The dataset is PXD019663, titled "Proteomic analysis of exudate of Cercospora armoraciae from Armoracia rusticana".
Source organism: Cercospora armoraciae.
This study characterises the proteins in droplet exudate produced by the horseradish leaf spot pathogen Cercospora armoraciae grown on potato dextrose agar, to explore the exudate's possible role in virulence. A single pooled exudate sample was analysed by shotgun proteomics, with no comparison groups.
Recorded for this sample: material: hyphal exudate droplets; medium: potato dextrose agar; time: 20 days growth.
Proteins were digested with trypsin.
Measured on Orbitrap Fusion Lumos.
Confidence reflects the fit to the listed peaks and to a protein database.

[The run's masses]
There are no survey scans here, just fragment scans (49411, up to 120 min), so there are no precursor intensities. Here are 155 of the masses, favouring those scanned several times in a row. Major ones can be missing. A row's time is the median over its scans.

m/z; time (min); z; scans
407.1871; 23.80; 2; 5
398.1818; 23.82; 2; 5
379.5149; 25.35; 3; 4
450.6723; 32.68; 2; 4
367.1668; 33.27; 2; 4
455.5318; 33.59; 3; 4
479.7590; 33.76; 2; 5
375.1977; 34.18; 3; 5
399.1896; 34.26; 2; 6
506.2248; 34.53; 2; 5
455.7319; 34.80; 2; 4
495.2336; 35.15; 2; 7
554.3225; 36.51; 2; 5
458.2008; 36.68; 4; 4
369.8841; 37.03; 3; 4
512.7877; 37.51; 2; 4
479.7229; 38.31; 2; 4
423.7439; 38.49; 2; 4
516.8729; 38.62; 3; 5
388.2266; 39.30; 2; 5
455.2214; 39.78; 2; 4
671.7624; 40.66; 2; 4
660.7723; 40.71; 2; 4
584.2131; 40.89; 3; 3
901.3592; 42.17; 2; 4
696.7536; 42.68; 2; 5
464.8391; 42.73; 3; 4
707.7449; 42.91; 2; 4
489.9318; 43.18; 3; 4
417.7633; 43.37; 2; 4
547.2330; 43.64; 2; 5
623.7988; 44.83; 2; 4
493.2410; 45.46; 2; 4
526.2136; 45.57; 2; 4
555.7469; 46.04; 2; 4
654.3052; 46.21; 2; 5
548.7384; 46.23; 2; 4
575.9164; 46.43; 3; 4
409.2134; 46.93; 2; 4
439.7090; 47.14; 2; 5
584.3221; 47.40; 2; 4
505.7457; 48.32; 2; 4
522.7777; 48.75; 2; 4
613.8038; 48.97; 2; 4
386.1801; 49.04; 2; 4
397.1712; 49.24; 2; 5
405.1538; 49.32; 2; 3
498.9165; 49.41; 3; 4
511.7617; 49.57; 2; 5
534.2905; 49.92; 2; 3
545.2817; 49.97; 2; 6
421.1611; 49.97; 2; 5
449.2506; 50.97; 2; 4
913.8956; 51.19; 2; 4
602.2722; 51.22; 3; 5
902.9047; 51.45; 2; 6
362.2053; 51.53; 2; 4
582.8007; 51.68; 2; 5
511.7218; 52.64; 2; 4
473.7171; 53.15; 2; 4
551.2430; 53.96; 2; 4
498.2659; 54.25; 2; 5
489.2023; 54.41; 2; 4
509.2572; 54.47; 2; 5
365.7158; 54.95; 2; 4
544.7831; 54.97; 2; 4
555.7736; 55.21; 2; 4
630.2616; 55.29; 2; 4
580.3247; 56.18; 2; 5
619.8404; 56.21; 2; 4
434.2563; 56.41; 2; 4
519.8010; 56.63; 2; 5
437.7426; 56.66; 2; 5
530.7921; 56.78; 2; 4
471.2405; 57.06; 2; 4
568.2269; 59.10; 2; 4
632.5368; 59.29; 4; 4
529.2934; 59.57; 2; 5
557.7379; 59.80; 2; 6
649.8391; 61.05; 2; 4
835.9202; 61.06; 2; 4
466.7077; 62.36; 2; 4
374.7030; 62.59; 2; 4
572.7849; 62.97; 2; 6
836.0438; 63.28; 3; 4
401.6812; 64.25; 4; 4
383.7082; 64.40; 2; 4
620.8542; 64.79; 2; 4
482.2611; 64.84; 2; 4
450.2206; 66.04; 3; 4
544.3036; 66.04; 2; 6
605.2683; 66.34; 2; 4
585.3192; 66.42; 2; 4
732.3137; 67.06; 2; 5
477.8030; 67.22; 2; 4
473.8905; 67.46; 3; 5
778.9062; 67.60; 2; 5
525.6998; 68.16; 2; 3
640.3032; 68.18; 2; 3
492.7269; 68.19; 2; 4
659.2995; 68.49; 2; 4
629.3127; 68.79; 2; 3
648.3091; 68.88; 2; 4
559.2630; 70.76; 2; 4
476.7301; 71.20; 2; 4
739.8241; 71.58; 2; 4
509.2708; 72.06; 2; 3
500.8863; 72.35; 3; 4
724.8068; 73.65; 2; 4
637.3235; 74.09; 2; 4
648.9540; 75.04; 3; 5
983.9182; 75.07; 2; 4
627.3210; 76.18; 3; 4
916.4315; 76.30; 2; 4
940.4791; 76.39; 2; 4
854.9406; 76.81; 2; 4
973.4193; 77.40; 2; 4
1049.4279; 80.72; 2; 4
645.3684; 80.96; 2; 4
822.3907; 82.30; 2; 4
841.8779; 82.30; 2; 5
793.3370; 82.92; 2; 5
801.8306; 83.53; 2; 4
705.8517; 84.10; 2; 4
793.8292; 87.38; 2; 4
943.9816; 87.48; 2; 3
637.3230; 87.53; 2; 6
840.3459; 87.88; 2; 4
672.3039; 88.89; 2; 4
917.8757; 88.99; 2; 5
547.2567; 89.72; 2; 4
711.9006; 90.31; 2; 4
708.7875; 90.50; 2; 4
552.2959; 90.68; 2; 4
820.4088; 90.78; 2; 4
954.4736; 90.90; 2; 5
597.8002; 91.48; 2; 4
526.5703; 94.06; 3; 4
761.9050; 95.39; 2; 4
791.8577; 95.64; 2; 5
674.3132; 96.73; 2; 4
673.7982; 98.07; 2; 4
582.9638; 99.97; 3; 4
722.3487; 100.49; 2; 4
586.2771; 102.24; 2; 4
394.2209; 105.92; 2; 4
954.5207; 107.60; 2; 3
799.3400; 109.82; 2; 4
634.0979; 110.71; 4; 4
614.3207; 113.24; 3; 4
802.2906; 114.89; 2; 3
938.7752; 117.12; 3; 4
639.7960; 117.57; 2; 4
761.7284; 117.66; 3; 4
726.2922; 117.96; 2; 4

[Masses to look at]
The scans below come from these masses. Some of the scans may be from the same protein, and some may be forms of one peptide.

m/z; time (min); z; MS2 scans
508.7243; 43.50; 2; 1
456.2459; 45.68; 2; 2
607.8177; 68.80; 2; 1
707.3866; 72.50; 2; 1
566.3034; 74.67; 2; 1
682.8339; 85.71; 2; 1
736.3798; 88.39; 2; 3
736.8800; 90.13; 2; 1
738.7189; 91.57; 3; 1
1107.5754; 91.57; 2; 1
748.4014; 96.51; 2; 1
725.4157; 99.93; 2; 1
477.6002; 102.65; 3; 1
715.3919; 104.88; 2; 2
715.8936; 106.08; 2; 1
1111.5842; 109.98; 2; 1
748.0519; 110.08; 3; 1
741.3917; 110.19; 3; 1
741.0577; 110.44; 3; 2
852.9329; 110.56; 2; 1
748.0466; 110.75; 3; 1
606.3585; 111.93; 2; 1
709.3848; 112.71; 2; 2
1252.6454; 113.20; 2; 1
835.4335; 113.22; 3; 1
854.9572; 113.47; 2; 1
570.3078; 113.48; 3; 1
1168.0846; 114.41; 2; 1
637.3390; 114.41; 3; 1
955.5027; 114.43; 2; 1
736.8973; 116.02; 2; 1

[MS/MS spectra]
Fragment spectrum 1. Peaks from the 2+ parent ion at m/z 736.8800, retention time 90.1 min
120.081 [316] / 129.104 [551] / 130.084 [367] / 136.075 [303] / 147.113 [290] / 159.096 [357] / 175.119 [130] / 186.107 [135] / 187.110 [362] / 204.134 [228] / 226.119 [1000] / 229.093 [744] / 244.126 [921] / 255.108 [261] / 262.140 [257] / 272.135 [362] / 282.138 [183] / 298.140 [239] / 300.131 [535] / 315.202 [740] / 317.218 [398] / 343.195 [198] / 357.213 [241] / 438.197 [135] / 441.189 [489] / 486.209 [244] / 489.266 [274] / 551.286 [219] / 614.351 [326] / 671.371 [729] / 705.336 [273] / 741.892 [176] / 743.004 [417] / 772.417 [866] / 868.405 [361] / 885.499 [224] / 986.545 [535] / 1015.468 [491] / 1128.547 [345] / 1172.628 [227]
Peak annotations: 147.11 (y1 +K), 262.14 (y2 +D), 489.27 (y4 +NI), 705.34 (y6 +SE), 868.41 (y7 +Y), 1015.47 (y8 +F), 1128.55 (y9 +I), 187.11 (b2 +VS), 244.13 (b3 +G), 343.20 (b4 +V), 129.10 (y1-18), 130.08 (y1-17), 357.21 (y3-18), 226.12 (b3-18), 315.20 (a4), 120.08 (F immonium), 136.08 (Y immonium)
Best match: VSGVIFYSENIDK selected as M+2 (99%)
From: Glycoside hydrolase family 3 N-terminal domain-containing protein (CKM354_000657800, A0A9P3CIF9, Cercospora kikuchii)

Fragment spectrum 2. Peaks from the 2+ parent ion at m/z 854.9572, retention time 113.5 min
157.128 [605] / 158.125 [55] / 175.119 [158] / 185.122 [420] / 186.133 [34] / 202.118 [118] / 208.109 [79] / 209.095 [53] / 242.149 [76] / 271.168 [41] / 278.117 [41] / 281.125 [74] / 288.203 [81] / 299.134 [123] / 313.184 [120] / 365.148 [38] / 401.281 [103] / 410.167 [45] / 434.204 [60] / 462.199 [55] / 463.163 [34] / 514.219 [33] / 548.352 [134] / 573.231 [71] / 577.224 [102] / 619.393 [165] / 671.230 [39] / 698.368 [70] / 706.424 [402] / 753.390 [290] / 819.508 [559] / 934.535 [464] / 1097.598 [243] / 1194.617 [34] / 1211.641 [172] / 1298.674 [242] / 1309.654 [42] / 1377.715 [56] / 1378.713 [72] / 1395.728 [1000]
Peak annotations: 175.12 (y1 +R), 288.20 (y2 +L), 548.35 (y4 +FL), 619.39 (y5 +A), 706.42 (y6 +S), 819.51 (y7 +L), 934.54 (y8 +D), 1097.60 (y9 +Y), 1211.64 (y10 +N), 1298.67 (y11 +S), 1395.73 (y12 +P), 698.37 (y12(2+)), 313.18 (b3 +ALQ), 1194.62 (y10-17), 1377.72 (y12-18), 753.39 (y13-18(2+)), 242.15 (int(LQ)), 281.13 (int(PSN-18)), 299.13 (int(PSN)), 365.15 (int(SNY)), 462.20 (int(PSNY)), 577.22 (int(PSNYD)), 1378.71 (y12-18 iso1)
Best match: ALQPSNYDLSAFLLR selected as M+1 (99%)
From: FAS1 domain-containing protein (CKM354_000588600, A0A9P3CH41, Cercospora kikuchii)

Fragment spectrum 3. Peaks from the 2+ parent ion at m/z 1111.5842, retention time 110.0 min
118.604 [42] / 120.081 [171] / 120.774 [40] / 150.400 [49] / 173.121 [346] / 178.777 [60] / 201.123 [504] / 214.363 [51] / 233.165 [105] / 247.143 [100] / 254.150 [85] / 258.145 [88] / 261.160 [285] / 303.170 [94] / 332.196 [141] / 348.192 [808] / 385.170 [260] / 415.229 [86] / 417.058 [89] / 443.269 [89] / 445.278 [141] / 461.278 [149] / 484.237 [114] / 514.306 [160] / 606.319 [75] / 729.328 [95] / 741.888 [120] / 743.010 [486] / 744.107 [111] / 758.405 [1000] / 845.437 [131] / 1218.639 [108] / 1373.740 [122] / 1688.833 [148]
Peak annotations: 445.28 (y4), 758.41 (y7 +PSE), 1218.64 (y11), 201.12 (b2 +TV), 348.19 (b3 +F), 461.28 (b4 +L), 258.15 (y2-17), 443.27 (b4-18), 514.31 (b5-18), 233.17 (int(FL-28)), 247.14 (int(VF)), 261.16 (int(FL)), 332.20 (int(FLA)), 385.17 (int(PSEA)), 120.08 (F immonium)
Best match: TVFLAPSNTAFEALPSEAVQK selected as M+2 (90%)
From: FAS1 domain-containing protein (CKM354_000588600, A0A9P3CH41, Cercospora kikuchii)

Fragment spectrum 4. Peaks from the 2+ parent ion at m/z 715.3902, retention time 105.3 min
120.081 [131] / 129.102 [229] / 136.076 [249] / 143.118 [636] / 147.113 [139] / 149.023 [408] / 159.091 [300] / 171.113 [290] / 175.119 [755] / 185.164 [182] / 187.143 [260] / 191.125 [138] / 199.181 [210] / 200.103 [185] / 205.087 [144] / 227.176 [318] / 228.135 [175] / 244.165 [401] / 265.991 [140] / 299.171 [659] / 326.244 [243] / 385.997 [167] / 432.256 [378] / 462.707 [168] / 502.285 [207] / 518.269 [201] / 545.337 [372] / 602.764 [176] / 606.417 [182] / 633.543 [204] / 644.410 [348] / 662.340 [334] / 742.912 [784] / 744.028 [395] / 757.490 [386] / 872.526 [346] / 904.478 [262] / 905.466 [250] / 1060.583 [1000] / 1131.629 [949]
Peak annotations: 175.12 (y1 +R), 432.26 (y4 +ASV), 545.34 (y5 +L), 644.41 (y6 +V), 757.49 (y7 +I), 872.53 (y8 +D), 502.29 (y9(2+) +M), 1060.58 (y10 +G), 1131.63 (y11 +A), 171.11 (b2 +AV), 299.17 (b3 +Q), 143.12 (a2), 200.10 (int(QA)), 228.14 (int(VQ)), 326.24 (int(IVL))
Best match: AVQAGMDIVLASVR (90%)
From: Glycoside hydrolase family 3 N-terminal domain-containing protein (CKM354_000657800, A0A9P3CIF9, Cercospora kikuchii)

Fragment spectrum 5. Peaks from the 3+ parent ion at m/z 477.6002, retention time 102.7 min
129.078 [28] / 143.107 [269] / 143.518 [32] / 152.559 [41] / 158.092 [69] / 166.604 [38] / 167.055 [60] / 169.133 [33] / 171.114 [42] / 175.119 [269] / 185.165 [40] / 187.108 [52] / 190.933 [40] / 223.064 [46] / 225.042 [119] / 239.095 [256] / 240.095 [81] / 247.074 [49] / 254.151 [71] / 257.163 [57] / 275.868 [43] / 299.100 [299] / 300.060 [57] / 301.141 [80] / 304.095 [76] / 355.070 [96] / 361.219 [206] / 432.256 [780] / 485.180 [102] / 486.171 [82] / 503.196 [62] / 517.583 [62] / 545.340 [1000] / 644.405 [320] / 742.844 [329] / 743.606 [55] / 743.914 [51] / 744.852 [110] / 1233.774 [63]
Peak annotations: 175.12 (y1 +R), 361.22 (y3 +SV), 432.26 (y4 +A), 545.34 (y5 +L), 644.41 (y6 +V), 171.11 (b2 +AV), 158.09 (y1-17), 257.16 (y2-17), 187.11 (int(SV)), 247.07 (int(MD)), 304.10 (int(GMD))
Best match: AVQAGMDIVLASVR selected as M+1 (90%)
From: Glycoside hydrolase family 3 N-terminal domain-containing protein (CKM354_000657800, A0A9P3CIF9, Cercospora kikuchii)

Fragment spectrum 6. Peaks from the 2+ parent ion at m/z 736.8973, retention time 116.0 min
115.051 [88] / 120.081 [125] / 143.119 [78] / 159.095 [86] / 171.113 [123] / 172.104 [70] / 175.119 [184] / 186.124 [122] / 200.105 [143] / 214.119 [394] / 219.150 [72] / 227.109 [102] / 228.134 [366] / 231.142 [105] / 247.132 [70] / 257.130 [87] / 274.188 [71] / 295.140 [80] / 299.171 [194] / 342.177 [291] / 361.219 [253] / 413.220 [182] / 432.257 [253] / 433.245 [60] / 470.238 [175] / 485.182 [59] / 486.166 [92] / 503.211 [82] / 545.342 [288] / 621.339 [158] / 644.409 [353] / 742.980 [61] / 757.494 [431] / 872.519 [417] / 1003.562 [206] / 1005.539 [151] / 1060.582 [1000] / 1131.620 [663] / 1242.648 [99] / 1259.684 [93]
Against scan 4, the neutral mass is about 43.01 Da heavier. Shared peaks include that scan's y1, y4, y5, y6, y7, y8, y10 and y11. Moved by the same mass: scan 4's b3 to 342.18.
Peak annotations: 175.12 (y1 +R), 274.19 (y2 +V), 361.22 (y3 +S), 432.26 (y4 +A), 545.34 (y5 +L), 644.41 (y6 +V), 757.49 (y7 +I), 872.52 (y8 +D), 1003.56 (y9 +M), 1060.58 (y10 +G), 1131.62 (y11 +A), 1259.68 (y12 +Q), 115.05 (b1 +(carb)-A), 214.12 (b2 +V), 342.18 (b3 +Q), 470.24 (b5 +AG), 1242.65 (y12-17), 621.34 (y12-18(2+)), 186.12 (a2), 200.11 (int(QA)), 228.13 (int(VQ)), 299.17 (int(VQA))
Best match: (carb)-AVQAGMDIVLASVR (90%)
From: Glycoside hydrolase family 3 N-terminal domain-containing protein (CKM354_000657800, A0A9P3CIF9, Cercospora kikuchii)

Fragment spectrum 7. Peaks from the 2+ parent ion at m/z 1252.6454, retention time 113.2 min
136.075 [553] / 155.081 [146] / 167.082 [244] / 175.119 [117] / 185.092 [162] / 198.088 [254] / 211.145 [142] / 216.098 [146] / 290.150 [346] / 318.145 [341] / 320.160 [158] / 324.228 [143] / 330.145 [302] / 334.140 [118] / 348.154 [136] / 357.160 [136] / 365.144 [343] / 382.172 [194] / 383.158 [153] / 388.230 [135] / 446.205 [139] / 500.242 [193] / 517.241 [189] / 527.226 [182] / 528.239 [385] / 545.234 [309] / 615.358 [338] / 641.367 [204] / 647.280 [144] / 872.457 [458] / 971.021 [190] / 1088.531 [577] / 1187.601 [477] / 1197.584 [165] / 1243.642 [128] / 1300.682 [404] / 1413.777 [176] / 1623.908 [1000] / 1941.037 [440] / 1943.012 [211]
Peak annotations: 175.12 (y1 +R), 388.23 (y3 +VN), 615.36 (y6 +GGI), 872.46 (y8 +QE), 1088.53 (y10 +TD), 1187.60 (y11 +V), 1300.68 (y12 +L), 1413.78 (y13 +L), 1623.91 (y15 +PL), 1941.04 (y18 +PGY), 971.02 (y18(2+)), 216.10 (b2 +QS), 198.09 (b2-18), 382.17 (b4-18), 383.16 (b4-17), 545.23 (b5-18), 1243.64 (parent-17(2+)), 155.08 (int(PG)), 167.08 (int(SP-18)), 185.09 (int(SP)), 211.15 (int(PL)), 318.15 (int(YPG)), 324.23 (int(PLL)), 330.15 (int(PSY-18)), 348.15 (int(PSY)), 641.37 (int(PGYPLL)), 136.08 (Y immonium)
Best match: QSPSYPGYPLLLVTDQEGGIVNR selected as M+1 (99%)
From: Glycoside hydrolase family 3 N-terminal domain-containing protein (CKM354_000657800, A0A9P3CIF9, Cercospora kikuchii)

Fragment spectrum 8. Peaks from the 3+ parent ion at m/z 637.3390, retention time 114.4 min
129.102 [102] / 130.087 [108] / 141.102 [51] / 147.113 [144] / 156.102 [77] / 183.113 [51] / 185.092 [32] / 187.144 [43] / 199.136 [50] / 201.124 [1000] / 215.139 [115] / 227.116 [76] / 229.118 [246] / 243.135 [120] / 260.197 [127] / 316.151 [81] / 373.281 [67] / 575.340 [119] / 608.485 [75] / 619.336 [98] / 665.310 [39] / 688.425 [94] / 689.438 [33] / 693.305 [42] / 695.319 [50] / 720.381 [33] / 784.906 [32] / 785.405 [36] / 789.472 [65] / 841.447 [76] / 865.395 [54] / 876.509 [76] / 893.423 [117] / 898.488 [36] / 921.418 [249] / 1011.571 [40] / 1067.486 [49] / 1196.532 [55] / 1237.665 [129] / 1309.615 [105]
Peak annotations: 147.11 (y1 +K), 260.20 (y2 +L), 373.28 (y3 +I), 187.14 (y3(2+)), 575.34 (y5 +SD), 688.43 (y6 +L), 789.47 (y7 +T), 876.51 (y8 +S), 1237.67 (y11 +PE(na)L), 619.34 (y11(2+)), 720.38 (y13(2+) +TT), 784.91 (y14(2+) +E), 841.45 (y15(2+) +L), 229.12 (b2 +DI), 921.42 (b8), 129.10 (y1-18), 130.09 (y1-17), 201.12 (a2), 893.42 (a8), 215.14 (int(TL)), 243.14 (int(LE)), 316.15 (int(LSD)), 785.41 (y14(2+) iso1)
Best match: DILETTPELSTLSDILK and a sodium ion in place of a proton (+21.982 Da), position not fixed by the fragments (90%)
From: a variant or close relative of FAS1 domain-containing protein (CKM354_000588600, A0A9P3CH41, Cercospora kikuchii)

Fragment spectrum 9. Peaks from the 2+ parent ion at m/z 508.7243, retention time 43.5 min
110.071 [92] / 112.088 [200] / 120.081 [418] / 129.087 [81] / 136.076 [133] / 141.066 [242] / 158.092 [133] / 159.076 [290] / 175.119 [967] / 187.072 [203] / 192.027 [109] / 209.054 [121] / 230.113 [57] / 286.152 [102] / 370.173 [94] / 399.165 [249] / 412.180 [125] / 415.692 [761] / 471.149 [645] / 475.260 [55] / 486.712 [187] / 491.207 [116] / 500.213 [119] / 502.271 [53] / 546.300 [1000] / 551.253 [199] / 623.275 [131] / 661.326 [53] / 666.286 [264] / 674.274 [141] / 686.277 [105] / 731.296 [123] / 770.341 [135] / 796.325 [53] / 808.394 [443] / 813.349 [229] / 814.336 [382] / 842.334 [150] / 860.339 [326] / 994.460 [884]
Peak annotations: 175.12 (y1 +R), 475.26 (y4 +ATQ), 546.30 (y5 +A), 661.33 (y6 +D), 808.39 (y7 +F), 209.05 (b2 +GE(na)), 471.15 (b4 +FD), 842.33 (b8), 158.09 (y1-17), 286.15 (y2-17), 814.34 (a8), 500.21 (parent-17(2+)), 159.08 (int(DA-28)), 187.07 (int(DA)), 230.11 (int(TQ)), 112.09 (R-17 immonium), 120.08 (F immonium)
Best match: GEFDAATQR and a sodium ion in place of a proton (+21.982 Da), position not fixed by the fragments (90%)
From: Glycoside hydrolase family 3 N-terminal domain-containing protein (CKM354_000657800, A0A9P3CIF9, Cercospora kikuchii)

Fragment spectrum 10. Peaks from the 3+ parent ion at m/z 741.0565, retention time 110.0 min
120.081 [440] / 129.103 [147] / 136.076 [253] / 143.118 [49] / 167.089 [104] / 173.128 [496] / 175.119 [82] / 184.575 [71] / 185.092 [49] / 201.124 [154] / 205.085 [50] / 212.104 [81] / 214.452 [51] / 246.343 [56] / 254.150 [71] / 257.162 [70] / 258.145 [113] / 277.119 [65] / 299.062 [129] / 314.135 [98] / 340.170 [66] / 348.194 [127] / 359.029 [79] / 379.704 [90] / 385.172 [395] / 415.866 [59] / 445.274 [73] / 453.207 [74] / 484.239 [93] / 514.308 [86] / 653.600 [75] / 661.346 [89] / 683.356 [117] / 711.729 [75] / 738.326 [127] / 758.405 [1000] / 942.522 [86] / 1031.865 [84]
Peak annotations: 445.27 (y4), 661.35 (y6 +SE), 758.41 (y7 +P), 379.70 (y7(2+)), 942.52 (y9 +AL), 201.12 (b2 +TV), 348.19 (b3 +F), 129.10 (y1-18), 257.16 (y2-18), 258.15 (y2-17), 514.31 (b5-18), 173.13 (a2), 185.09 (int(PS)), 277.12 (int(FE)), 314.14 (int(PSE)), 385.17 (int(PSEA)), 484.24 (int(PSEAV)), 120.08 (F immonium)
Best match: TVFLAPSNTAFEALPSEAVQK selected as M+1 (90%)
From: FAS1 domain-containing protein (CKM354_000588600, A0A9P3CH41, Cercospora kikuchii)

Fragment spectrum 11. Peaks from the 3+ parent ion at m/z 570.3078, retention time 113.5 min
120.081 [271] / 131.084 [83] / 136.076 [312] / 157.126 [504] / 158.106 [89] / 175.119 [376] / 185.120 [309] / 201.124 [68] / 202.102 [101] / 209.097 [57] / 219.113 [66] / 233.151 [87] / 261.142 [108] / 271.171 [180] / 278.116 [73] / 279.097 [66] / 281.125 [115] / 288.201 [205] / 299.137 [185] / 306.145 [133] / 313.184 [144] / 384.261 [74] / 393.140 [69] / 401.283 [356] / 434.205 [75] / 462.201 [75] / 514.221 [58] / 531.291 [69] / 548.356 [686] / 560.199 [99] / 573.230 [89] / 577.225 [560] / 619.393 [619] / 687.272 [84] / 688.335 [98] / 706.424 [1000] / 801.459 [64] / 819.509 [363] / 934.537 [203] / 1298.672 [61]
Peak annotations: 175.12 (y1 +R), 288.20 (y2 +L), 401.28 (y3 +L), 548.36 (y4 +F), 619.39 (y5 +A), 706.42 (y6 +S), 819.51 (y7 +L), 934.54 (y8 +D), 1298.67 (y11 +SNY), 313.18 (b3 +ALQ), 384.26 (y3-17), 201.12 (int(LS)), 219.11 (int(AF)), 279.10 (int(YD)), 281.13 (int(PSN-18)), 299.14 (int(PSN)), 306.15 (int(SAF)), 393.14 (int(NYD)), 462.20 (int(PSNY)), 577.23 (int(PSNYD)), 120.08 (F immonium), 136.08 (Y immonium)
Best match: ALQPSNYDLSAFLLR selected as M+1 (99%)
From: FAS1 domain-containing protein (CKM354_000588600, A0A9P3CH41, Cercospora kikuchii)

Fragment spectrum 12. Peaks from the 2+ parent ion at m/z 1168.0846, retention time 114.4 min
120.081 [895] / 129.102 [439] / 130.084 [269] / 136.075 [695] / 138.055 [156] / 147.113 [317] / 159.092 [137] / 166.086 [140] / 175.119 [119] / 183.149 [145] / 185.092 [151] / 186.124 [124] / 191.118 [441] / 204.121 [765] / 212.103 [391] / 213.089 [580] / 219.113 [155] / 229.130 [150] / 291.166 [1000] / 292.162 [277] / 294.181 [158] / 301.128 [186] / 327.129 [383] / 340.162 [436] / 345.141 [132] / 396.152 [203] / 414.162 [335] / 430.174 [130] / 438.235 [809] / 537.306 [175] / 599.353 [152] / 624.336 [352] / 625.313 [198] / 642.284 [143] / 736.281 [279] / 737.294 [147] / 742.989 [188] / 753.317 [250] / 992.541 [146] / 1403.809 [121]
Peak annotations: none
Best match: not identified

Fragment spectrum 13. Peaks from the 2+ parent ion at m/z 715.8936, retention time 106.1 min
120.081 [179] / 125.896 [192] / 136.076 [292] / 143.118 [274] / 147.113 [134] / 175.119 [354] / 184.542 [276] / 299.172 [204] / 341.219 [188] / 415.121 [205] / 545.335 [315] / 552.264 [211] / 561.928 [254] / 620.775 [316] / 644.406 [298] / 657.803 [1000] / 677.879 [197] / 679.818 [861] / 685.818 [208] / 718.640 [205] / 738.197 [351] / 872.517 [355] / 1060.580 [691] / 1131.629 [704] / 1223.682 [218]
Peak annotations: 175.12 (y1 +R), 545.34 (y5), 644.41 (y6 +V), 872.52 (y8 +DI), 1060.58 (y10 +GM), 1131.63 (y11 +A), 299.17 (b3 +AVQ), 143.12 (a2)
Best match: AVQAGMDIVLASVR selected as M+1 (90%)
From: Glycoside hydrolase family 3 N-terminal domain-containing protein (CKM354_000657800, A0A9P3CIF9, Cercospora kikuchii)

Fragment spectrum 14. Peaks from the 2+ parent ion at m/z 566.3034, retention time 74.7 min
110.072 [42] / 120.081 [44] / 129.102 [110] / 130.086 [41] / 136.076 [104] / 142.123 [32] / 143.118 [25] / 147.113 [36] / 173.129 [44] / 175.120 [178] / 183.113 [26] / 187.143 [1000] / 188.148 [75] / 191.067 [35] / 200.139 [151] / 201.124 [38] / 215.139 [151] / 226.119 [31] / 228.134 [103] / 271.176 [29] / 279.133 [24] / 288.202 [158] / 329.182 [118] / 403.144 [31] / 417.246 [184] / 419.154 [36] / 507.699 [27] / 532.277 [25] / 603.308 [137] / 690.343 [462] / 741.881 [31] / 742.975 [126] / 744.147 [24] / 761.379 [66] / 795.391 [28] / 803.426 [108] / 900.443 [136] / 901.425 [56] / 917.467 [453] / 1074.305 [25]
Peak annotations: 175.12 (y1 +R), 288.20 (y2 +L), 417.25 (y3 +E), 532.28 (y4 +D), 603.31 (y5 +A), 690.34 (y6 +S), 803.43 (y7 +L), 917.47 (y8 +N), 215.14 (b2 +TI), 329.18 (b3 +N), 271.18 (y2-17), 900.44 (y8-17), 187.14 (a2), 173.13 (int(LS-28)), 183.11 (int(LS-18)), 200.14 (int(IN-28)), 201.12 (int(LS)), 228.13 (int(IN)), 403.14 (int(SADE)), 188.15 (a2 iso1)
Best match: TINLSADELR (99%)
From: Glycoside hydrolase family 3 N-terminal domain-containing protein (CKM354_000657800, A0A9P3CIF9, Cercospora kikuchii)

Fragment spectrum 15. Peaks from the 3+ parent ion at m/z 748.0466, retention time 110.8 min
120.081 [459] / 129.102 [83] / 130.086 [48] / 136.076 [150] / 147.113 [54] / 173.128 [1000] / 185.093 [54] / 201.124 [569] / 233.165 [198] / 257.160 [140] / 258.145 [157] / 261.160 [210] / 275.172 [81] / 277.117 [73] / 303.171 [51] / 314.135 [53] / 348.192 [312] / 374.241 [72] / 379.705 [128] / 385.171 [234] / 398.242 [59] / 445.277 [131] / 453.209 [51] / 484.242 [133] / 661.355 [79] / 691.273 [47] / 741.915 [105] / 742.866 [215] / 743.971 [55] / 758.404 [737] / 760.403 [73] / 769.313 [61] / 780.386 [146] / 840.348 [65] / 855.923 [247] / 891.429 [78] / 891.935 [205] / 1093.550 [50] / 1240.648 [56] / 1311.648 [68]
Peak annotations: 147.11 (y1 +K), 275.17 (y2 +Q), 374.24 (y3 +V), 445.28 (y4 +A), 661.36 (y6 +SE), 758.40 (y7 +P), 379.71 (y7(2+)), 1093.55 (y10 +E(na)AL), 1311.65 (y12 +AF), 855.92 (y16(2+)), 201.12 (b2 +TV), 348.19 (b3 +F), 129.10 (y1-18), 130.09 (y1-17), 257.16 (y2-18), 258.15 (y2-17), 173.13 (a2), 185.09 (int(PS)), 233.17 (int(FL-28)), 261.16 (int(FL)), 314.14 (int(PSE)), 385.17 (int(PSEA)), 484.24 (int(PSEAV)), 120.08 (F immonium)
Best match: TVFLAPSNTAFEALPSEAVQK with a sodium ion in place of a proton (+21.982 Da); the site is not settled (90%)
From: FAS1 domain-containing protein (CKM354_000588600, A0A9P3CH41, Cercospora kikuchii)

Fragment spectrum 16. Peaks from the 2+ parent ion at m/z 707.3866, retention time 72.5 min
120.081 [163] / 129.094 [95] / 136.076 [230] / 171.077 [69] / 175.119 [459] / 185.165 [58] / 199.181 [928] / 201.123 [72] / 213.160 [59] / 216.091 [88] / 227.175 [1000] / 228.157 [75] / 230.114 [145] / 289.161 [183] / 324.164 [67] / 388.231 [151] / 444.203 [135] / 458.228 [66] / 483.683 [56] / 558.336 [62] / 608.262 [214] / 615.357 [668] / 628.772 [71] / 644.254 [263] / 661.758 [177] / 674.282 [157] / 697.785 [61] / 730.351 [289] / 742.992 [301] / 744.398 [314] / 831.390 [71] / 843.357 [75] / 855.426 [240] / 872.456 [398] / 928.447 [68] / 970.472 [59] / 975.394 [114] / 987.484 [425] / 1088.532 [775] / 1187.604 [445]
Peak annotations: 175.12 (y1 +R), 289.16 (y2 +N), 388.23 (y3 +V), 558.34 (y5 +GI), 615.36 (y6 +G), 744.40 (y7 +E), 872.46 (y8 +Q), 987.48 (y9 +D), 1088.53 (y10 +T), 1187.60 (y11 +V), 227.18 (b2 +LL), 855.43 (y8-17), 199.18 (a2), 185.17 (int(LV-28)), 201.12 (int(VT)), 213.16 (int(LV))
Best match: LLVTDQEGGIVNR (99%)
From: Glycoside hydrolase family 3 N-terminal domain-containing protein (CKM354_000657800, A0A9P3CIF9, Cercospora kikuchii)

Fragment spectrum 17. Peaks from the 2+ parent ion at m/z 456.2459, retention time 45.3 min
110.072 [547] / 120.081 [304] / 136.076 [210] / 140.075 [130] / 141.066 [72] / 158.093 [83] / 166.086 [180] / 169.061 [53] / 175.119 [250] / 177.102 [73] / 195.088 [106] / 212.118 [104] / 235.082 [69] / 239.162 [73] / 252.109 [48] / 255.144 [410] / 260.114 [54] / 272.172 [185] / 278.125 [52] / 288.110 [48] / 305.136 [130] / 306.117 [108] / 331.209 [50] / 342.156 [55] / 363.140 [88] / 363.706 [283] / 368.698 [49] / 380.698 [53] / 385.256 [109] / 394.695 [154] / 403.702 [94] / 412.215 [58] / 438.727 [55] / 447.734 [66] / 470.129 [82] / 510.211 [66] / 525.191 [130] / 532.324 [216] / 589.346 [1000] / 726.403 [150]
Peak annotations: 175.12 (y1 +R), 272.17 (y2 +P), 385.26 (y3 +L), 532.32 (y4 +F), 589.35 (y5 +G), 726.40 (y6 +H), 363.71 (y6(2+)), 255.14 (y2-17), 412.22 (y7-17(2+)), 169.06 (b2-17), 305.14 (b3-18), 306.12 (b3-17), 363.14 (b4-17), 510.21 (b5-17), 158.09 (a2), 447.73 (parent-17(2+)), 195.09 (int(HG)), 252.11 (int(NH)), 342.16 (int(HGF)), 110.07 (H immonium), 120.08 (F immonium)
Best match: ANHGFLPR (50%) or ANHGFIPR (50%)
The sequence fits with Ile and with Leu.
From: Heme haloperoxidase family profile domain-containing protein (CKM354_000718100, A0A9P3CM96, Cercospora kikuchii)

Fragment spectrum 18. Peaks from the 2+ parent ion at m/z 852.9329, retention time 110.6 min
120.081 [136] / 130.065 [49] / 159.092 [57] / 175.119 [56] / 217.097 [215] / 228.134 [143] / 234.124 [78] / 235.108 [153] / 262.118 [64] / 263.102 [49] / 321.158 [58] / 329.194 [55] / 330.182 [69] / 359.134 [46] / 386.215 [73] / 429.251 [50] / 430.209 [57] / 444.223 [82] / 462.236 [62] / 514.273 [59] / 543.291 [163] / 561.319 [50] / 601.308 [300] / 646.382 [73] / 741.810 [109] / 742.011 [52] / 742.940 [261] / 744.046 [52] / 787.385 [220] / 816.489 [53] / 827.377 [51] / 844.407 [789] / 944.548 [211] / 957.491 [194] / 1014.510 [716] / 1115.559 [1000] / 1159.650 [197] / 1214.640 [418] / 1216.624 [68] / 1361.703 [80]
Peak annotations: 175.12 (y1 +R), 329.19 (y3 +GP), 386.22 (y4 +G), 514.27 (y5 +Q), 601.31 (y6 +S), 787.39 (y7 +W), 844.41 (y8 +G), 957.49 (y9 +L), 1014.51 (y10 +G), 1115.56 (y11 +T), 1214.64 (y12 +V), 1361.70 (y13 +F), 228.13 (b3 +GGI), 827.38 (y8-17), 235.11 (int(N(deam)F-28)), 263.10 (int(N(deam)F)), 444.22 (int(LGWS)), 120.08 (F immonium), 159.09 (W immonium)
Best match: GGIN(deam)FVTGLGWSQGGPR selected as M+1 (75%) or GGINFVTGLGWSQGGPR selected as M+2 (15%)
Deamidation and a 13C precursor both add about 1 Da.
From: Endo-1,4-beta-xylanase (CKM354_000768700, A0A9P3FJ95, Cercospora kikuchii)

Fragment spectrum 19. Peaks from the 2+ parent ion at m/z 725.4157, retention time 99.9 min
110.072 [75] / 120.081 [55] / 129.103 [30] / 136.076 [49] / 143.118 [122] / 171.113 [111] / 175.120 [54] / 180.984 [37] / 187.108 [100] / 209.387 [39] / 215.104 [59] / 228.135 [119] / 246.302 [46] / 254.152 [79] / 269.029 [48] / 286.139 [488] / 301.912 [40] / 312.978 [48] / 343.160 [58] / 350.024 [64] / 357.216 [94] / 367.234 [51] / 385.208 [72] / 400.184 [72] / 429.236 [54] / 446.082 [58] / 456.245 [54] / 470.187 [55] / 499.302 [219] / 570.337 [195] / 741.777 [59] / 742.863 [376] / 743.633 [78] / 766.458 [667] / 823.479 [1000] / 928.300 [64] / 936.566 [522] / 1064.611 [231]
Peak annotations: 175.12 (y1 +R), 499.30 (y5), 570.34 (y6 +A), 766.46 (y8 +PV), 823.48 (y9 +G), 936.57 (y10 +L), 171.11 (b2 +GI), 286.14 (b3 +D), 385.21 (b4 +V), 143.12 (a2), 357.22 (a4), 187.11 (int(DV-28)), 215.10 (int(DV)), 228.14 (int(VQ)), 254.15 (int(GPV)), 343.16 (int(DVQ)), 367.23 (int(LGPV)), 456.25 (int(IDVQ))
Best match: GIDVQLGPVAGPLGR selected as M+1 (99%)
From: beta-glucosidase (CKM354_000543300, A0A9P3CKK7, Cercospora kikuchii)

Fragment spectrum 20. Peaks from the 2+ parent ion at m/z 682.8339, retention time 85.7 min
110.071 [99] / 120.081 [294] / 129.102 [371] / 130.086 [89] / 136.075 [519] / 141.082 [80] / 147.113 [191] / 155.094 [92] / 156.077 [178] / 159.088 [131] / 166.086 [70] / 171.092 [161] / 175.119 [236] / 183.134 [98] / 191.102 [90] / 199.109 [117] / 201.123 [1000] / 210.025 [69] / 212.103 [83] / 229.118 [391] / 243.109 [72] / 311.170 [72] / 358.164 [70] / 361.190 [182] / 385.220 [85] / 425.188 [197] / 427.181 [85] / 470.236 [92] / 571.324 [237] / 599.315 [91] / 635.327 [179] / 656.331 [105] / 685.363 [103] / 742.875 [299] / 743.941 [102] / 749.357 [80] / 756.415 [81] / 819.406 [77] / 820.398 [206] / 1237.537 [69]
Peak annotations: 147.11 (y1 +K), 425.19 (y3 +MM(ox)), 635.33 (y5 +PI), 749.36 (y6 +N), 820.40 (y7 +A), 229.12 (b2 +DL), 358.16 (b3 +E), 129.10 (y1-18), 130.09 (y1-17), 361.19 (y3-64), 571.32 (y5-64), 427.18 (b4-18), 201.12 (a2)
Best match: DLESVANPIMM(ox)K selected as M+1 (55%) or DLESVANPIM(ox)MK selected as M+1 (40%)
The doubt is over which residue is modified.
From: Heat shock protein 70 (CKM354_000007900, A0A9P3C387, Cercospora kikuchii)

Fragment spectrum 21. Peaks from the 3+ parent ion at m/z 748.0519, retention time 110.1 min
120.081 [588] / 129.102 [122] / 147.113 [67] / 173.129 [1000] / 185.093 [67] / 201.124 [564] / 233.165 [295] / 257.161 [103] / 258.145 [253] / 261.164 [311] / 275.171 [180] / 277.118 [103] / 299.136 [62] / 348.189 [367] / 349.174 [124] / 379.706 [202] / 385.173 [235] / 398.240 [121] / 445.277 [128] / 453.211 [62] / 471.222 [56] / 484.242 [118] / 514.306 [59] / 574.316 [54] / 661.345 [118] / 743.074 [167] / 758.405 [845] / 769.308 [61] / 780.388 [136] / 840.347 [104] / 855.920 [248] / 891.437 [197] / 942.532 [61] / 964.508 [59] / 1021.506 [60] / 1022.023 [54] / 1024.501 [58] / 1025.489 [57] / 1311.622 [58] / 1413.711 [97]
The same precursor as scan 15. The peaks in common include that scan's b3, y1, y2, y4, y6, y7, y7(2+) and y16(2+).
Peak annotations: 147.11 (y1 +K), 275.17 (y2 +Q), 445.28 (y4 +AV), 574.32 (y5 +E), 661.35 (y6 +S), 758.41 (y7 +P), 379.71 (y7(2+)), 942.53 (y9 +AL), 855.92 (y16(2+)), 891.44 (y17(2+) +A), 1021.51 (y19(2+) +FL), 201.12 (b2 +TV), 348.19 (b3 +F), 129.10 (y1-18), 257.16 (y2-18), 258.15 (y2-17), 514.31 (b5-18), 173.13 (a2), 185.09 (int(PS)), 299.14 (int(PSN)), 385.17 (int(PSEA)), 471.22 (int(PSNTA)), 484.24 (int(PSEAV)), 120.08 (F immonium)
Best match: TVFLAPSNTAFEALPSEAVQK + a sodium ion in place of a proton (+21.982 Da) (site open) (90%)
From: FAS1 domain-containing protein (CKM354_000588600, A0A9P3CH41, Cercospora kikuchii)

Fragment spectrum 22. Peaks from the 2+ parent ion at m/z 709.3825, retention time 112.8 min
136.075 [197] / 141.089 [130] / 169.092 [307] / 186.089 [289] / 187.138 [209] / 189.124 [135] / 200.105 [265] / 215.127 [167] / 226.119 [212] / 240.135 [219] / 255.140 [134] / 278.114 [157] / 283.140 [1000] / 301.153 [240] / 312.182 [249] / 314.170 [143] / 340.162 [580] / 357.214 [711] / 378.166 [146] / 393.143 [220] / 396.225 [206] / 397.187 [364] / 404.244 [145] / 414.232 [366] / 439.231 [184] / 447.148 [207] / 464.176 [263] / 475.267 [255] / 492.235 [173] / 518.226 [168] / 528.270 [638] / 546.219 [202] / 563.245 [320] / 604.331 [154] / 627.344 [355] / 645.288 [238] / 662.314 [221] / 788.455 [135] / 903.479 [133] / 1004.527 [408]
Peak annotations: 404.24 (y4), 604.33 (y6 +EA), 788.46 (y8 +AL), 903.48 (y9 +D), 1004.53 (y10 +T), 200.11 (b2 +(carb)-GV), 301.15 (b3 +T), 414.23 (b4 +I), 283.14 (b3-18), 396.23 (b4-18), 314.17 (int(ALE))
Best match: (carb)-GVTITDALEAGSIK (85%)
From: Glycoside hydrolase family 3 N-terminal domain-containing protein (CKM354_000657800, A0A9P3CIF9, Cercospora kikuchii)

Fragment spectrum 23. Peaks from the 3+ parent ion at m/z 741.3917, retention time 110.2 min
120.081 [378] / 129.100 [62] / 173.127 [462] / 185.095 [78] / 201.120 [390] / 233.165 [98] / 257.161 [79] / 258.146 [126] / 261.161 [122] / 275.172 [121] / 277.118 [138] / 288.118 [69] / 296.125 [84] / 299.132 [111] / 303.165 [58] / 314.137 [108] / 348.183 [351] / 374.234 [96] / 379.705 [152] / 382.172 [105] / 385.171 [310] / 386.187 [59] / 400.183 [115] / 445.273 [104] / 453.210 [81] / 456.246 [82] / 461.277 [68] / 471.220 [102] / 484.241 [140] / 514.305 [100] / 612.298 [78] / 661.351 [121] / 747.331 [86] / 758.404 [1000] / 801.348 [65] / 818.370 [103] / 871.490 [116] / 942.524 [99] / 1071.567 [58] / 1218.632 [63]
Peak annotations: 275.17 (y2 +QK), 374.23 (y3 +V), 445.27 (y4 +A), 661.35 (y6 +SE), 758.40 (y7 +P), 379.71 (y7(2+)), 871.49 (y8 +L), 942.52 (y9 +A), 1071.57 (y10 +E), 1218.63 (y11 +F), 201.12 (b2 +TV), 461.28 (b4 +FL), 257.16 (y2-18), 258.15 (y2-17), 514.31 (b5-18), 173.13 (a2), 233.17 (int(FL-28)), 261.16 (int(FL)), 277.12 (int(FE)), 288.12 (int(SEA)), 296.13 (int(PSE-18)), 299.13 (int(PSN)), 314.14 (int(PSE)), 385.17 (int(PSEA)), 400.18 (int(PSNT)), 471.22 (int(PSNTA)), 484.24 (int(PSEAV)), 612.30 (int(PSEAVQ)), 120.08 (F immonium)
Best match: TVFLAPSNTAFEALPSEAVQK selected as M+2 (99%)
From: FAS1 domain-containing protein (CKM354_000588600, A0A9P3CH41, Cercospora kikuchii)

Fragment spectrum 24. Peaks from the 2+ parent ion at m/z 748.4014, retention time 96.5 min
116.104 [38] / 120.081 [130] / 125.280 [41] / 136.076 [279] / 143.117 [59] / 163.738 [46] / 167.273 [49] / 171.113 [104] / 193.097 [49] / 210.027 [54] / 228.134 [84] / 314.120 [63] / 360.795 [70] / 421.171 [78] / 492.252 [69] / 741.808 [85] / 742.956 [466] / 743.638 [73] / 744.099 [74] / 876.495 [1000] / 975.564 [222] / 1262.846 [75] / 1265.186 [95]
Peak annotations: 876.50 (y7), 975.56 (y8 +V), 171.11 (b2 +VA), 228.13 (b3 +G), 143.12 (a2), 421.17 (int(AGYE)), 136.08 (Y immonium)
Best match: VAGYEVPQLYISR selected as M+1 (90%)
From: beta-glucosidase (CKM354_000543300, A0A9P3CKK7, Cercospora kikuchii)

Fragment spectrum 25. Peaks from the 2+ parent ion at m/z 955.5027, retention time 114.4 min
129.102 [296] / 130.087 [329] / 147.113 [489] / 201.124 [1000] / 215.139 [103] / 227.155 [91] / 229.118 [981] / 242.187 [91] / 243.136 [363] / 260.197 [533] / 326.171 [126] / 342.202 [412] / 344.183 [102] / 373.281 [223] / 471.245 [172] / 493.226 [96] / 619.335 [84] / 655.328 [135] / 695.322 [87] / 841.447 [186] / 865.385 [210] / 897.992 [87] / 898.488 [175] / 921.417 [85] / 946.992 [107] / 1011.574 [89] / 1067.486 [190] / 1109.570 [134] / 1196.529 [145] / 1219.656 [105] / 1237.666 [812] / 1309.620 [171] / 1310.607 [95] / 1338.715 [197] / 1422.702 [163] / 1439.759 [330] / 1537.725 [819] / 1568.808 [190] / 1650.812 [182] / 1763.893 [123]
Same neutral mass as scan 8, at another charge and at about the same time. Recurring here: scan 8's b2, b8, y1, y2, y3, y11, y11(2+) and y15(2+).
Peak annotations: 147.11 (y1 +K), 260.20 (y2 +L), 373.28 (y3 +I), 1237.67 (y11), 619.34 (y11(2+)), 1338.72 (y12 +T), 1439.76 (y13 +T), 1568.81 (y14 +E), 841.45 (y15(2+) +L), 897.99 (y16(2+) +I), 229.12 (b2 +DI), 342.20 (b3 +L), 471.25 (b4 +E), 921.42 (b8), 1422.70 (b13), 1537.73 (b14 +D), 1650.81 (b15 +I), 1763.89 (b16 +L), 129.10 (y1-18), 130.09 (y1-17), 242.19 (y2-18), 1219.66 (y11-18), 655.33 (b6-18), 201.12 (a2), 946.99 (parent-17(2+)), 215.14 (int(TL)), 243.14 (int(LE)), 326.17 (int(LET-18)), 344.18 (int(LET)), 898.49 (y16(2+) iso1)
Best match: DILETTPELSTLSDILK plus a sodium ion in place of a proton (+21.982 Da), site not determined (90%)
From: a variant or close relative of FAS1 domain-containing protein (CKM354_000588600, A0A9P3CH41, Cercospora kikuchii)

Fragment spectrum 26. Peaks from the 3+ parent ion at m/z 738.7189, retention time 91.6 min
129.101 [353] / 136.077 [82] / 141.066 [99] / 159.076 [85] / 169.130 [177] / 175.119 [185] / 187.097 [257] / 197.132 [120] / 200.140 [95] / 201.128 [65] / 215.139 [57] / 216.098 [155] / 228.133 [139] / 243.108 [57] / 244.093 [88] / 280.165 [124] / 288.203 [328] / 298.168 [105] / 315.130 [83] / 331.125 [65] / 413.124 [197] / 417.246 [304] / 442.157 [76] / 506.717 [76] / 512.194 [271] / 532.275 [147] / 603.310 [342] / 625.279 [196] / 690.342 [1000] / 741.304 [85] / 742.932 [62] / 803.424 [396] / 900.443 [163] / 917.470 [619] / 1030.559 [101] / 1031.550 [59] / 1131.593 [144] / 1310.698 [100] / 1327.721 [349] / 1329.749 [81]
Against scan 14, this peptide measures about 1082.54 Da heavier. The peaks in common include that scan's y1, y2, y3, y4, y5, y6, y7 and y8.
Peak annotations: 175.12 (y1 +R), 288.20 (y2 +L), 417.25 (y3 +E), 532.28 (y4 +D), 603.31 (y5 +A), 690.34 (y6 +S), 803.42 (y7 +L), 917.47 (y8 +N), 1030.56 (y9 +I), 1131.59 (y10 +T), 1327.72 (y12 +PV), 900.44 (y8-17), 1310.70 (y12-17), 741.30 (b7-18), 159.08 (a2), 200.14 (int(IN-28)), 215.14 (int(TI)), 216.10 (int(NT)), 228.13 (int(IN)), 244.09 (int(EN)), 331.13 (int(NTD))
Best match: ADENTDLKPVTINLSADELR (90%)
From: Glycoside hydrolase family 3 N-terminal domain-containing protein (CKM354_000657800, A0A9P3CIF9, Cercospora kikuchii)

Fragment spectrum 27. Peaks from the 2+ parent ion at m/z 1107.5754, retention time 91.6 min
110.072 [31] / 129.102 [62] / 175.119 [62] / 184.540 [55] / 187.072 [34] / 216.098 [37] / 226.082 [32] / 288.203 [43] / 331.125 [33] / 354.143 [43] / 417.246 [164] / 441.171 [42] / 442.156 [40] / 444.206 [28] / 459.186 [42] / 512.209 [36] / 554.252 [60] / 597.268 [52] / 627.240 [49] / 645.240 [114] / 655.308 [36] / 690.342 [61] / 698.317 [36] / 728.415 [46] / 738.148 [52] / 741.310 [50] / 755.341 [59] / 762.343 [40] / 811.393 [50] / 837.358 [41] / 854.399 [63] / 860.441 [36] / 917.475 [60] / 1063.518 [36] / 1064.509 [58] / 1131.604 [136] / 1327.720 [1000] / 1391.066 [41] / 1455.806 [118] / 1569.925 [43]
The same neutral mass as scan 26, in a different charge state and at about the same time. Shared peaks include scan 26's y1, y2, y3, y6, y8, y10 and y12.
Peak annotations: 175.12 (y1 +R), 288.20 (y2 +L), 417.25 (y3 +E), 690.34 (y6 +SAD), 917.48 (y8 +NL), 1131.60 (y10 +TI), 1327.72 (y12 +PV), 1455.81 (y13 +K), 728.42 (y13(2+)), 187.07 (b2 +AD), 741.31 (b7-18), 216.10 (int(NT)), 331.13 (int(NTD))
Best match: ADENTDLKPVTINLSADELR (90%)
From: Glycoside hydrolase family 3 N-terminal domain-containing protein (CKM354_000657800, A0A9P3CIF9, Cercospora kikuchii)

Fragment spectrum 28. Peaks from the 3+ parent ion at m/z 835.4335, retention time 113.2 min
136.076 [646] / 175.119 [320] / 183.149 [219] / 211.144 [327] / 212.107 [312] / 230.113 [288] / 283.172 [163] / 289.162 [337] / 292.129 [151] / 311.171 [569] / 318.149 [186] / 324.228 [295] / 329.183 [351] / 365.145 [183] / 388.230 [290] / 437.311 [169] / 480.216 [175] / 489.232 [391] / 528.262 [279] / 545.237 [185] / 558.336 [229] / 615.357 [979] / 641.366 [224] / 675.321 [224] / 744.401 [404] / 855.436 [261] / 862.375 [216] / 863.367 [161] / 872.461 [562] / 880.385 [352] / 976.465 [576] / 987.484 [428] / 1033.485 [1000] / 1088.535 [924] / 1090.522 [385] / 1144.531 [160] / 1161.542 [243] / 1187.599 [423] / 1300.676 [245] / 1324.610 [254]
Peak annotations: 175.12 (y1 +R), 289.16 (y2 +N), 388.23 (y3 +V), 558.34 (y5 +GI), 615.36 (y6 +G), 744.40 (y7 +E), 872.46 (y8 +Q), 987.48 (y9 +D), 1088.54 (y10 +T), 1187.60 (y11 +V), 1300.68 (y12 +L), 880.39 (b8), 1090.52 (b10 +PL), 855.44 (y8-17), 545.24 (b5-18), 862.38 (b8-18), 183.15 (int(PL-28)), 211.14 (int(PL)), 324.23 (int(PLL)), 437.31 (int(PLLL)), 641.37 (int(PGYPLL)), 136.08 (Y immonium)
Best match: QSPSYPGYPLLLVTDQEGGIVNR selected as M+1 (99%)
From: Glycoside hydrolase family 3 N-terminal domain-containing protein (CKM354_000657800, A0A9P3CIF9, Cercospora kikuchii)

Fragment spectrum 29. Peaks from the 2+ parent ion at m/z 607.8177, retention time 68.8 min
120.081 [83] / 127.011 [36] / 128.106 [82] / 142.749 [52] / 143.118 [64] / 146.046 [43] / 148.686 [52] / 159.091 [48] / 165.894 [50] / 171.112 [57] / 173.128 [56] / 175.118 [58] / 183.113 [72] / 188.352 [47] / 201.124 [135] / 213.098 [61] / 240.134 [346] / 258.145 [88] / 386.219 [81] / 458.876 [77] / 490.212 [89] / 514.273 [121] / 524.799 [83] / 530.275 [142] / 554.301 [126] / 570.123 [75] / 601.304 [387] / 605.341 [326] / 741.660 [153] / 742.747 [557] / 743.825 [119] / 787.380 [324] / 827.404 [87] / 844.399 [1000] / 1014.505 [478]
Peak annotations: 175.12 (y1 +R), 386.22 (y4 +GGP), 514.27 (y5 +Q), 601.30 (y6 +S), 787.38 (y7 +W), 844.40 (y8 +G), 1014.51 (y10 +GL), 201.12 (b2 +VT), 258.15 (b3 +G), 183.11 (b2-18), 240.13 (b3-18), 173.13 (a2), 143.12 (int(GL-28)), 171.11 (int(GL)), 159.09 (W immonium)
Best match: VTGLGWSQGGPR (99%)
From: Endo-1,4-beta-xylanase (CKM354_000768700, A0A9P3FJ95, Cercospora kikuchii)

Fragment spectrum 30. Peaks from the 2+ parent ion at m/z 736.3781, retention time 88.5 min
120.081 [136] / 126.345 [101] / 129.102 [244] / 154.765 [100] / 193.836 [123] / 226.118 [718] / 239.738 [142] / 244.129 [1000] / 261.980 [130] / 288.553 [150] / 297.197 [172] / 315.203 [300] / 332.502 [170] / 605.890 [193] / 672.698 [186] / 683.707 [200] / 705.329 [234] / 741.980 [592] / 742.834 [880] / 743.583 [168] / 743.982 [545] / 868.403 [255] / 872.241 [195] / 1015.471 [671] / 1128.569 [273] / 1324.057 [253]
Peak annotations: 868.40 (y7), 1015.47 (y8 +F), 244.13 (b3 +VSG), 129.10 (y1-18), 226.12 (b3-18), 120.08 (F immonium)
Best match: VSGVIFYSENIDK selected as M+1 (90%)
From: Glycoside hydrolase family 3 N-terminal domain-containing protein (CKM354_000657800, A0A9P3CIF9, Cercospora kikuchii)

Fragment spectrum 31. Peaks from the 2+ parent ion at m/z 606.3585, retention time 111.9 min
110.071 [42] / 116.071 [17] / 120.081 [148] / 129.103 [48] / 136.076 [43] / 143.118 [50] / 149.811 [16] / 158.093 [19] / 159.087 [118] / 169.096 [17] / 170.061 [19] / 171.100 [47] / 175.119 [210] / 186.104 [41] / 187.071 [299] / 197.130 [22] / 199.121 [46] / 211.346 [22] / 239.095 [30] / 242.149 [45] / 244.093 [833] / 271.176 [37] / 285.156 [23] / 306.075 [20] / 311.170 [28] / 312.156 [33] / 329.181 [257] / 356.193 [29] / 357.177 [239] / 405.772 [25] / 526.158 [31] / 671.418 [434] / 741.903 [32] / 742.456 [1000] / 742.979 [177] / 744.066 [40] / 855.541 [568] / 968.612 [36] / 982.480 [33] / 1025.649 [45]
Peak annotations: 175.12 (y1 +R), 671.42 (y6), 742.46 (y7 +A), 855.54 (y8 +I), 1025.65 (y10 +GL), 187.07 (b2 +DA), 244.09 (b3 +G), 357.18 (b4 +L), 158.09 (y1-17), 271.18 (y2-17), 329.18 (a4), 242.15 (int(AGL)), 285.16 (int(GLN)), 356.19 (int(AGLN))
Best match: DAGLIAGLNVLR (99%)
From: Heat shock protein 70 (CKM354_000007900, A0A9P3C387, Cercospora kikuchii)

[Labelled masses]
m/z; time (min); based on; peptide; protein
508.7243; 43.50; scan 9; GEFDAATQR plus a sodium ion in place of a proton (+21.982 Da), site not determined; Glycoside hydrolase family 3 N-terminal domain-containing protein (A0A9P3CIF9)
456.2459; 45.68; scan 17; ANHGFLPR (I or L uncertain); Heme haloperoxidase family profile domain-containing protein (A0A9P3CM96)
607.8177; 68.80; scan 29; VTGLGWSQGGPR; Endo-1,4-beta-xylanase (A0A9P3FJ95)
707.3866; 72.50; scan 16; LLVTDQEGGIVNR; Glycoside hydrolase family 3 N-terminal domain-containing protein (A0A9P3CIF9)
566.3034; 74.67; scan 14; TINLSADELR; Glycoside hydrolase family 3 N-terminal domain-containing protein (A0A9P3CIF9)
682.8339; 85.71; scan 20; DLESVANPIMM(ox)K selected as M+1 (site uncertain); Heat shock protein 70 (A0A9P3C387)
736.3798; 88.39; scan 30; VSGVIFYSENIDK selected as M+1; Glycoside hydrolase family 3 N-terminal domain-containing protein (A0A9P3CIF9)
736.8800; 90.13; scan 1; VSGVIFYSENIDK selected as M+2; Glycoside hydrolase family 3 N-terminal domain-containing protein (A0A9P3CIF9)
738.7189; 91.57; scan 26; ADENTDLKPVTINLSADELR; Glycoside hydrolase family 3 N-terminal domain-containing protein (A0A9P3CIF9)
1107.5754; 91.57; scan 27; ADENTDLKPVTINLSADELR; Glycoside hydrolase family 3 N-terminal domain-containing protein (A0A9P3CIF9)
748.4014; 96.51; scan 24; VAGYEVPQLYISR selected as M+1; beta-glucosidase (A0A9P3CKK7)
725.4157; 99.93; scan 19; GIDVQLGPVAGPLGR selected as M+1; beta-glucosidase (A0A9P3CKK7)
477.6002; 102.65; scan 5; AVQAGMDIVLASVR selected as M+1; Glycoside hydrolase family 3 N-terminal domain-containing protein (A0A9P3CIF9)
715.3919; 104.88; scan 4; AVQAGMDIVLASVR; Glycoside hydrolase family 3 N-terminal domain-containing protein (A0A9P3CIF9)
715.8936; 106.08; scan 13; AVQAGMDIVLASVR selected as M+1; Glycoside hydrolase family 3 N-terminal domain-containing protein (A0A9P3CIF9)
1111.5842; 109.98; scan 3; TVFLAPSNTAFEALPSEAVQK selected as M+2; FAS1 domain-containing protein (A0A9P3CH41)
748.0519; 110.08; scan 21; TVFLAPSNTAFEALPSEAVQK, carrying a sodium ion in place of a proton (+21.982 Da) at an undetermined site; FAS1 domain-containing protein (A0A9P3CH41)
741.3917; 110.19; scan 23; TVFLAPSNTAFEALPSEAVQK selected as M+2; FAS1 domain-containing protein (A0A9P3CH41)
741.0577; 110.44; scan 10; TVFLAPSNTAFEALPSEAVQK selected as M+1; FAS1 domain-containing protein (A0A9P3CH41)
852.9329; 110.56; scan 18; GGIN(deam)FVTGLGWSQGGPR selected as M+1 (uncertain); Endo-1,4-beta-xylanase (A0A9P3FJ95)
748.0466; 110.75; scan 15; TVFLAPSNTAFEALPSEAVQK with a sodium ion in place of a proton (+21.982 Da); the site is not settled; FAS1 domain-containing protein (A0A9P3CH41)
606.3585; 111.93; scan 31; DAGLIAGLNVLR; Heat shock protein 70 (A0A9P3C387)
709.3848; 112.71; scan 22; (carb)-GVTITDALEAGSIK; Glycoside hydrolase family 3 N-terminal domain-containing protein (A0A9P3CIF9)
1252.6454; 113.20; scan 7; QSPSYPGYPLLLVTDQEGGIVNR selected as M+1; Glycoside hydrolase family 3 N-terminal domain-containing protein (A0A9P3CIF9)
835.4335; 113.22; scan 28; QSPSYPGYPLLLVTDQEGGIVNR selected as M+1; Glycoside hydrolase family 3 N-terminal domain-containing protein (A0A9P3CIF9)
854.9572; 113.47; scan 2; ALQPSNYDLSAFLLR selected as M+1; FAS1 domain-containing protein (A0A9P3CH41)
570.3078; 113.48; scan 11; ALQPSNYDLSAFLLR selected as M+1; FAS1 domain-containing protein (A0A9P3CH41)
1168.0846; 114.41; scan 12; unknown; -
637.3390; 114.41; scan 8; DILETTPELSTLSDILK and a sodium ion in place of a proton (+21.982 Da), position not fixed by the fragments; a variant or close relative of FAS1 domain-containing protein (A0A9P3CH41)
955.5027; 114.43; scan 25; DILETTPELSTLSDILK with a sodium ion in place of a proton (+21.982 Da) (unlocalised); a variant or close relative of FAS1 domain-containing protein (A0A9P3CH41)
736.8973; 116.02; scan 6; (carb)-AVQAGMDIVLASVR; Glycoside hydrolase family 3 N-terminal domain-containing protein (A0A9P3CIF9)

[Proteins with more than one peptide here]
- Scans 1, 4, 5, 6, 7, 9, 13, 14, 16, 22, 26, 27, 28 and 30: 8 peptides of Glycoside hydrolase family 3 N-terminal domain-containing protein (CKM354_000657800, A0A9P3CIF9, Cercospora kikuchii). These scans cover residues 53-65, 82-104, 205-224, 278-291, 303-316 and 340-348 of its 358 residues.
- Scans 2, 3, 8, 10, 11, 15, 21, 23 and 25: 3 peptides of FAS1 domain-containing protein (CKM354_000588600, A0A9P3CH41, Cercospora kikuchii) or of its close relatives.
- Scans 18 and 29: 2 peptides of Endo-1,4-beta-xylanase (CKM354_000768700, A0A9P3FJ95, Cercospora kikuchii). These scans cover residues 62-78 of its 214 residues.
- Scans 19 and 24: 2 peptides of beta-glucosidase (CKM354_000543300, A0A9P3CKK7, Cercospora kikuchii). These scans cover residues 171-185 and 810-822 of its 893 residues.
- Scans 20 and 31: 2 peptides of Heat shock protein 70 (CKM354_000007900, A0A9P3C387, Cercospora kikuchii). These scans cover residues 158-169 and 597-608 of its 652 residues.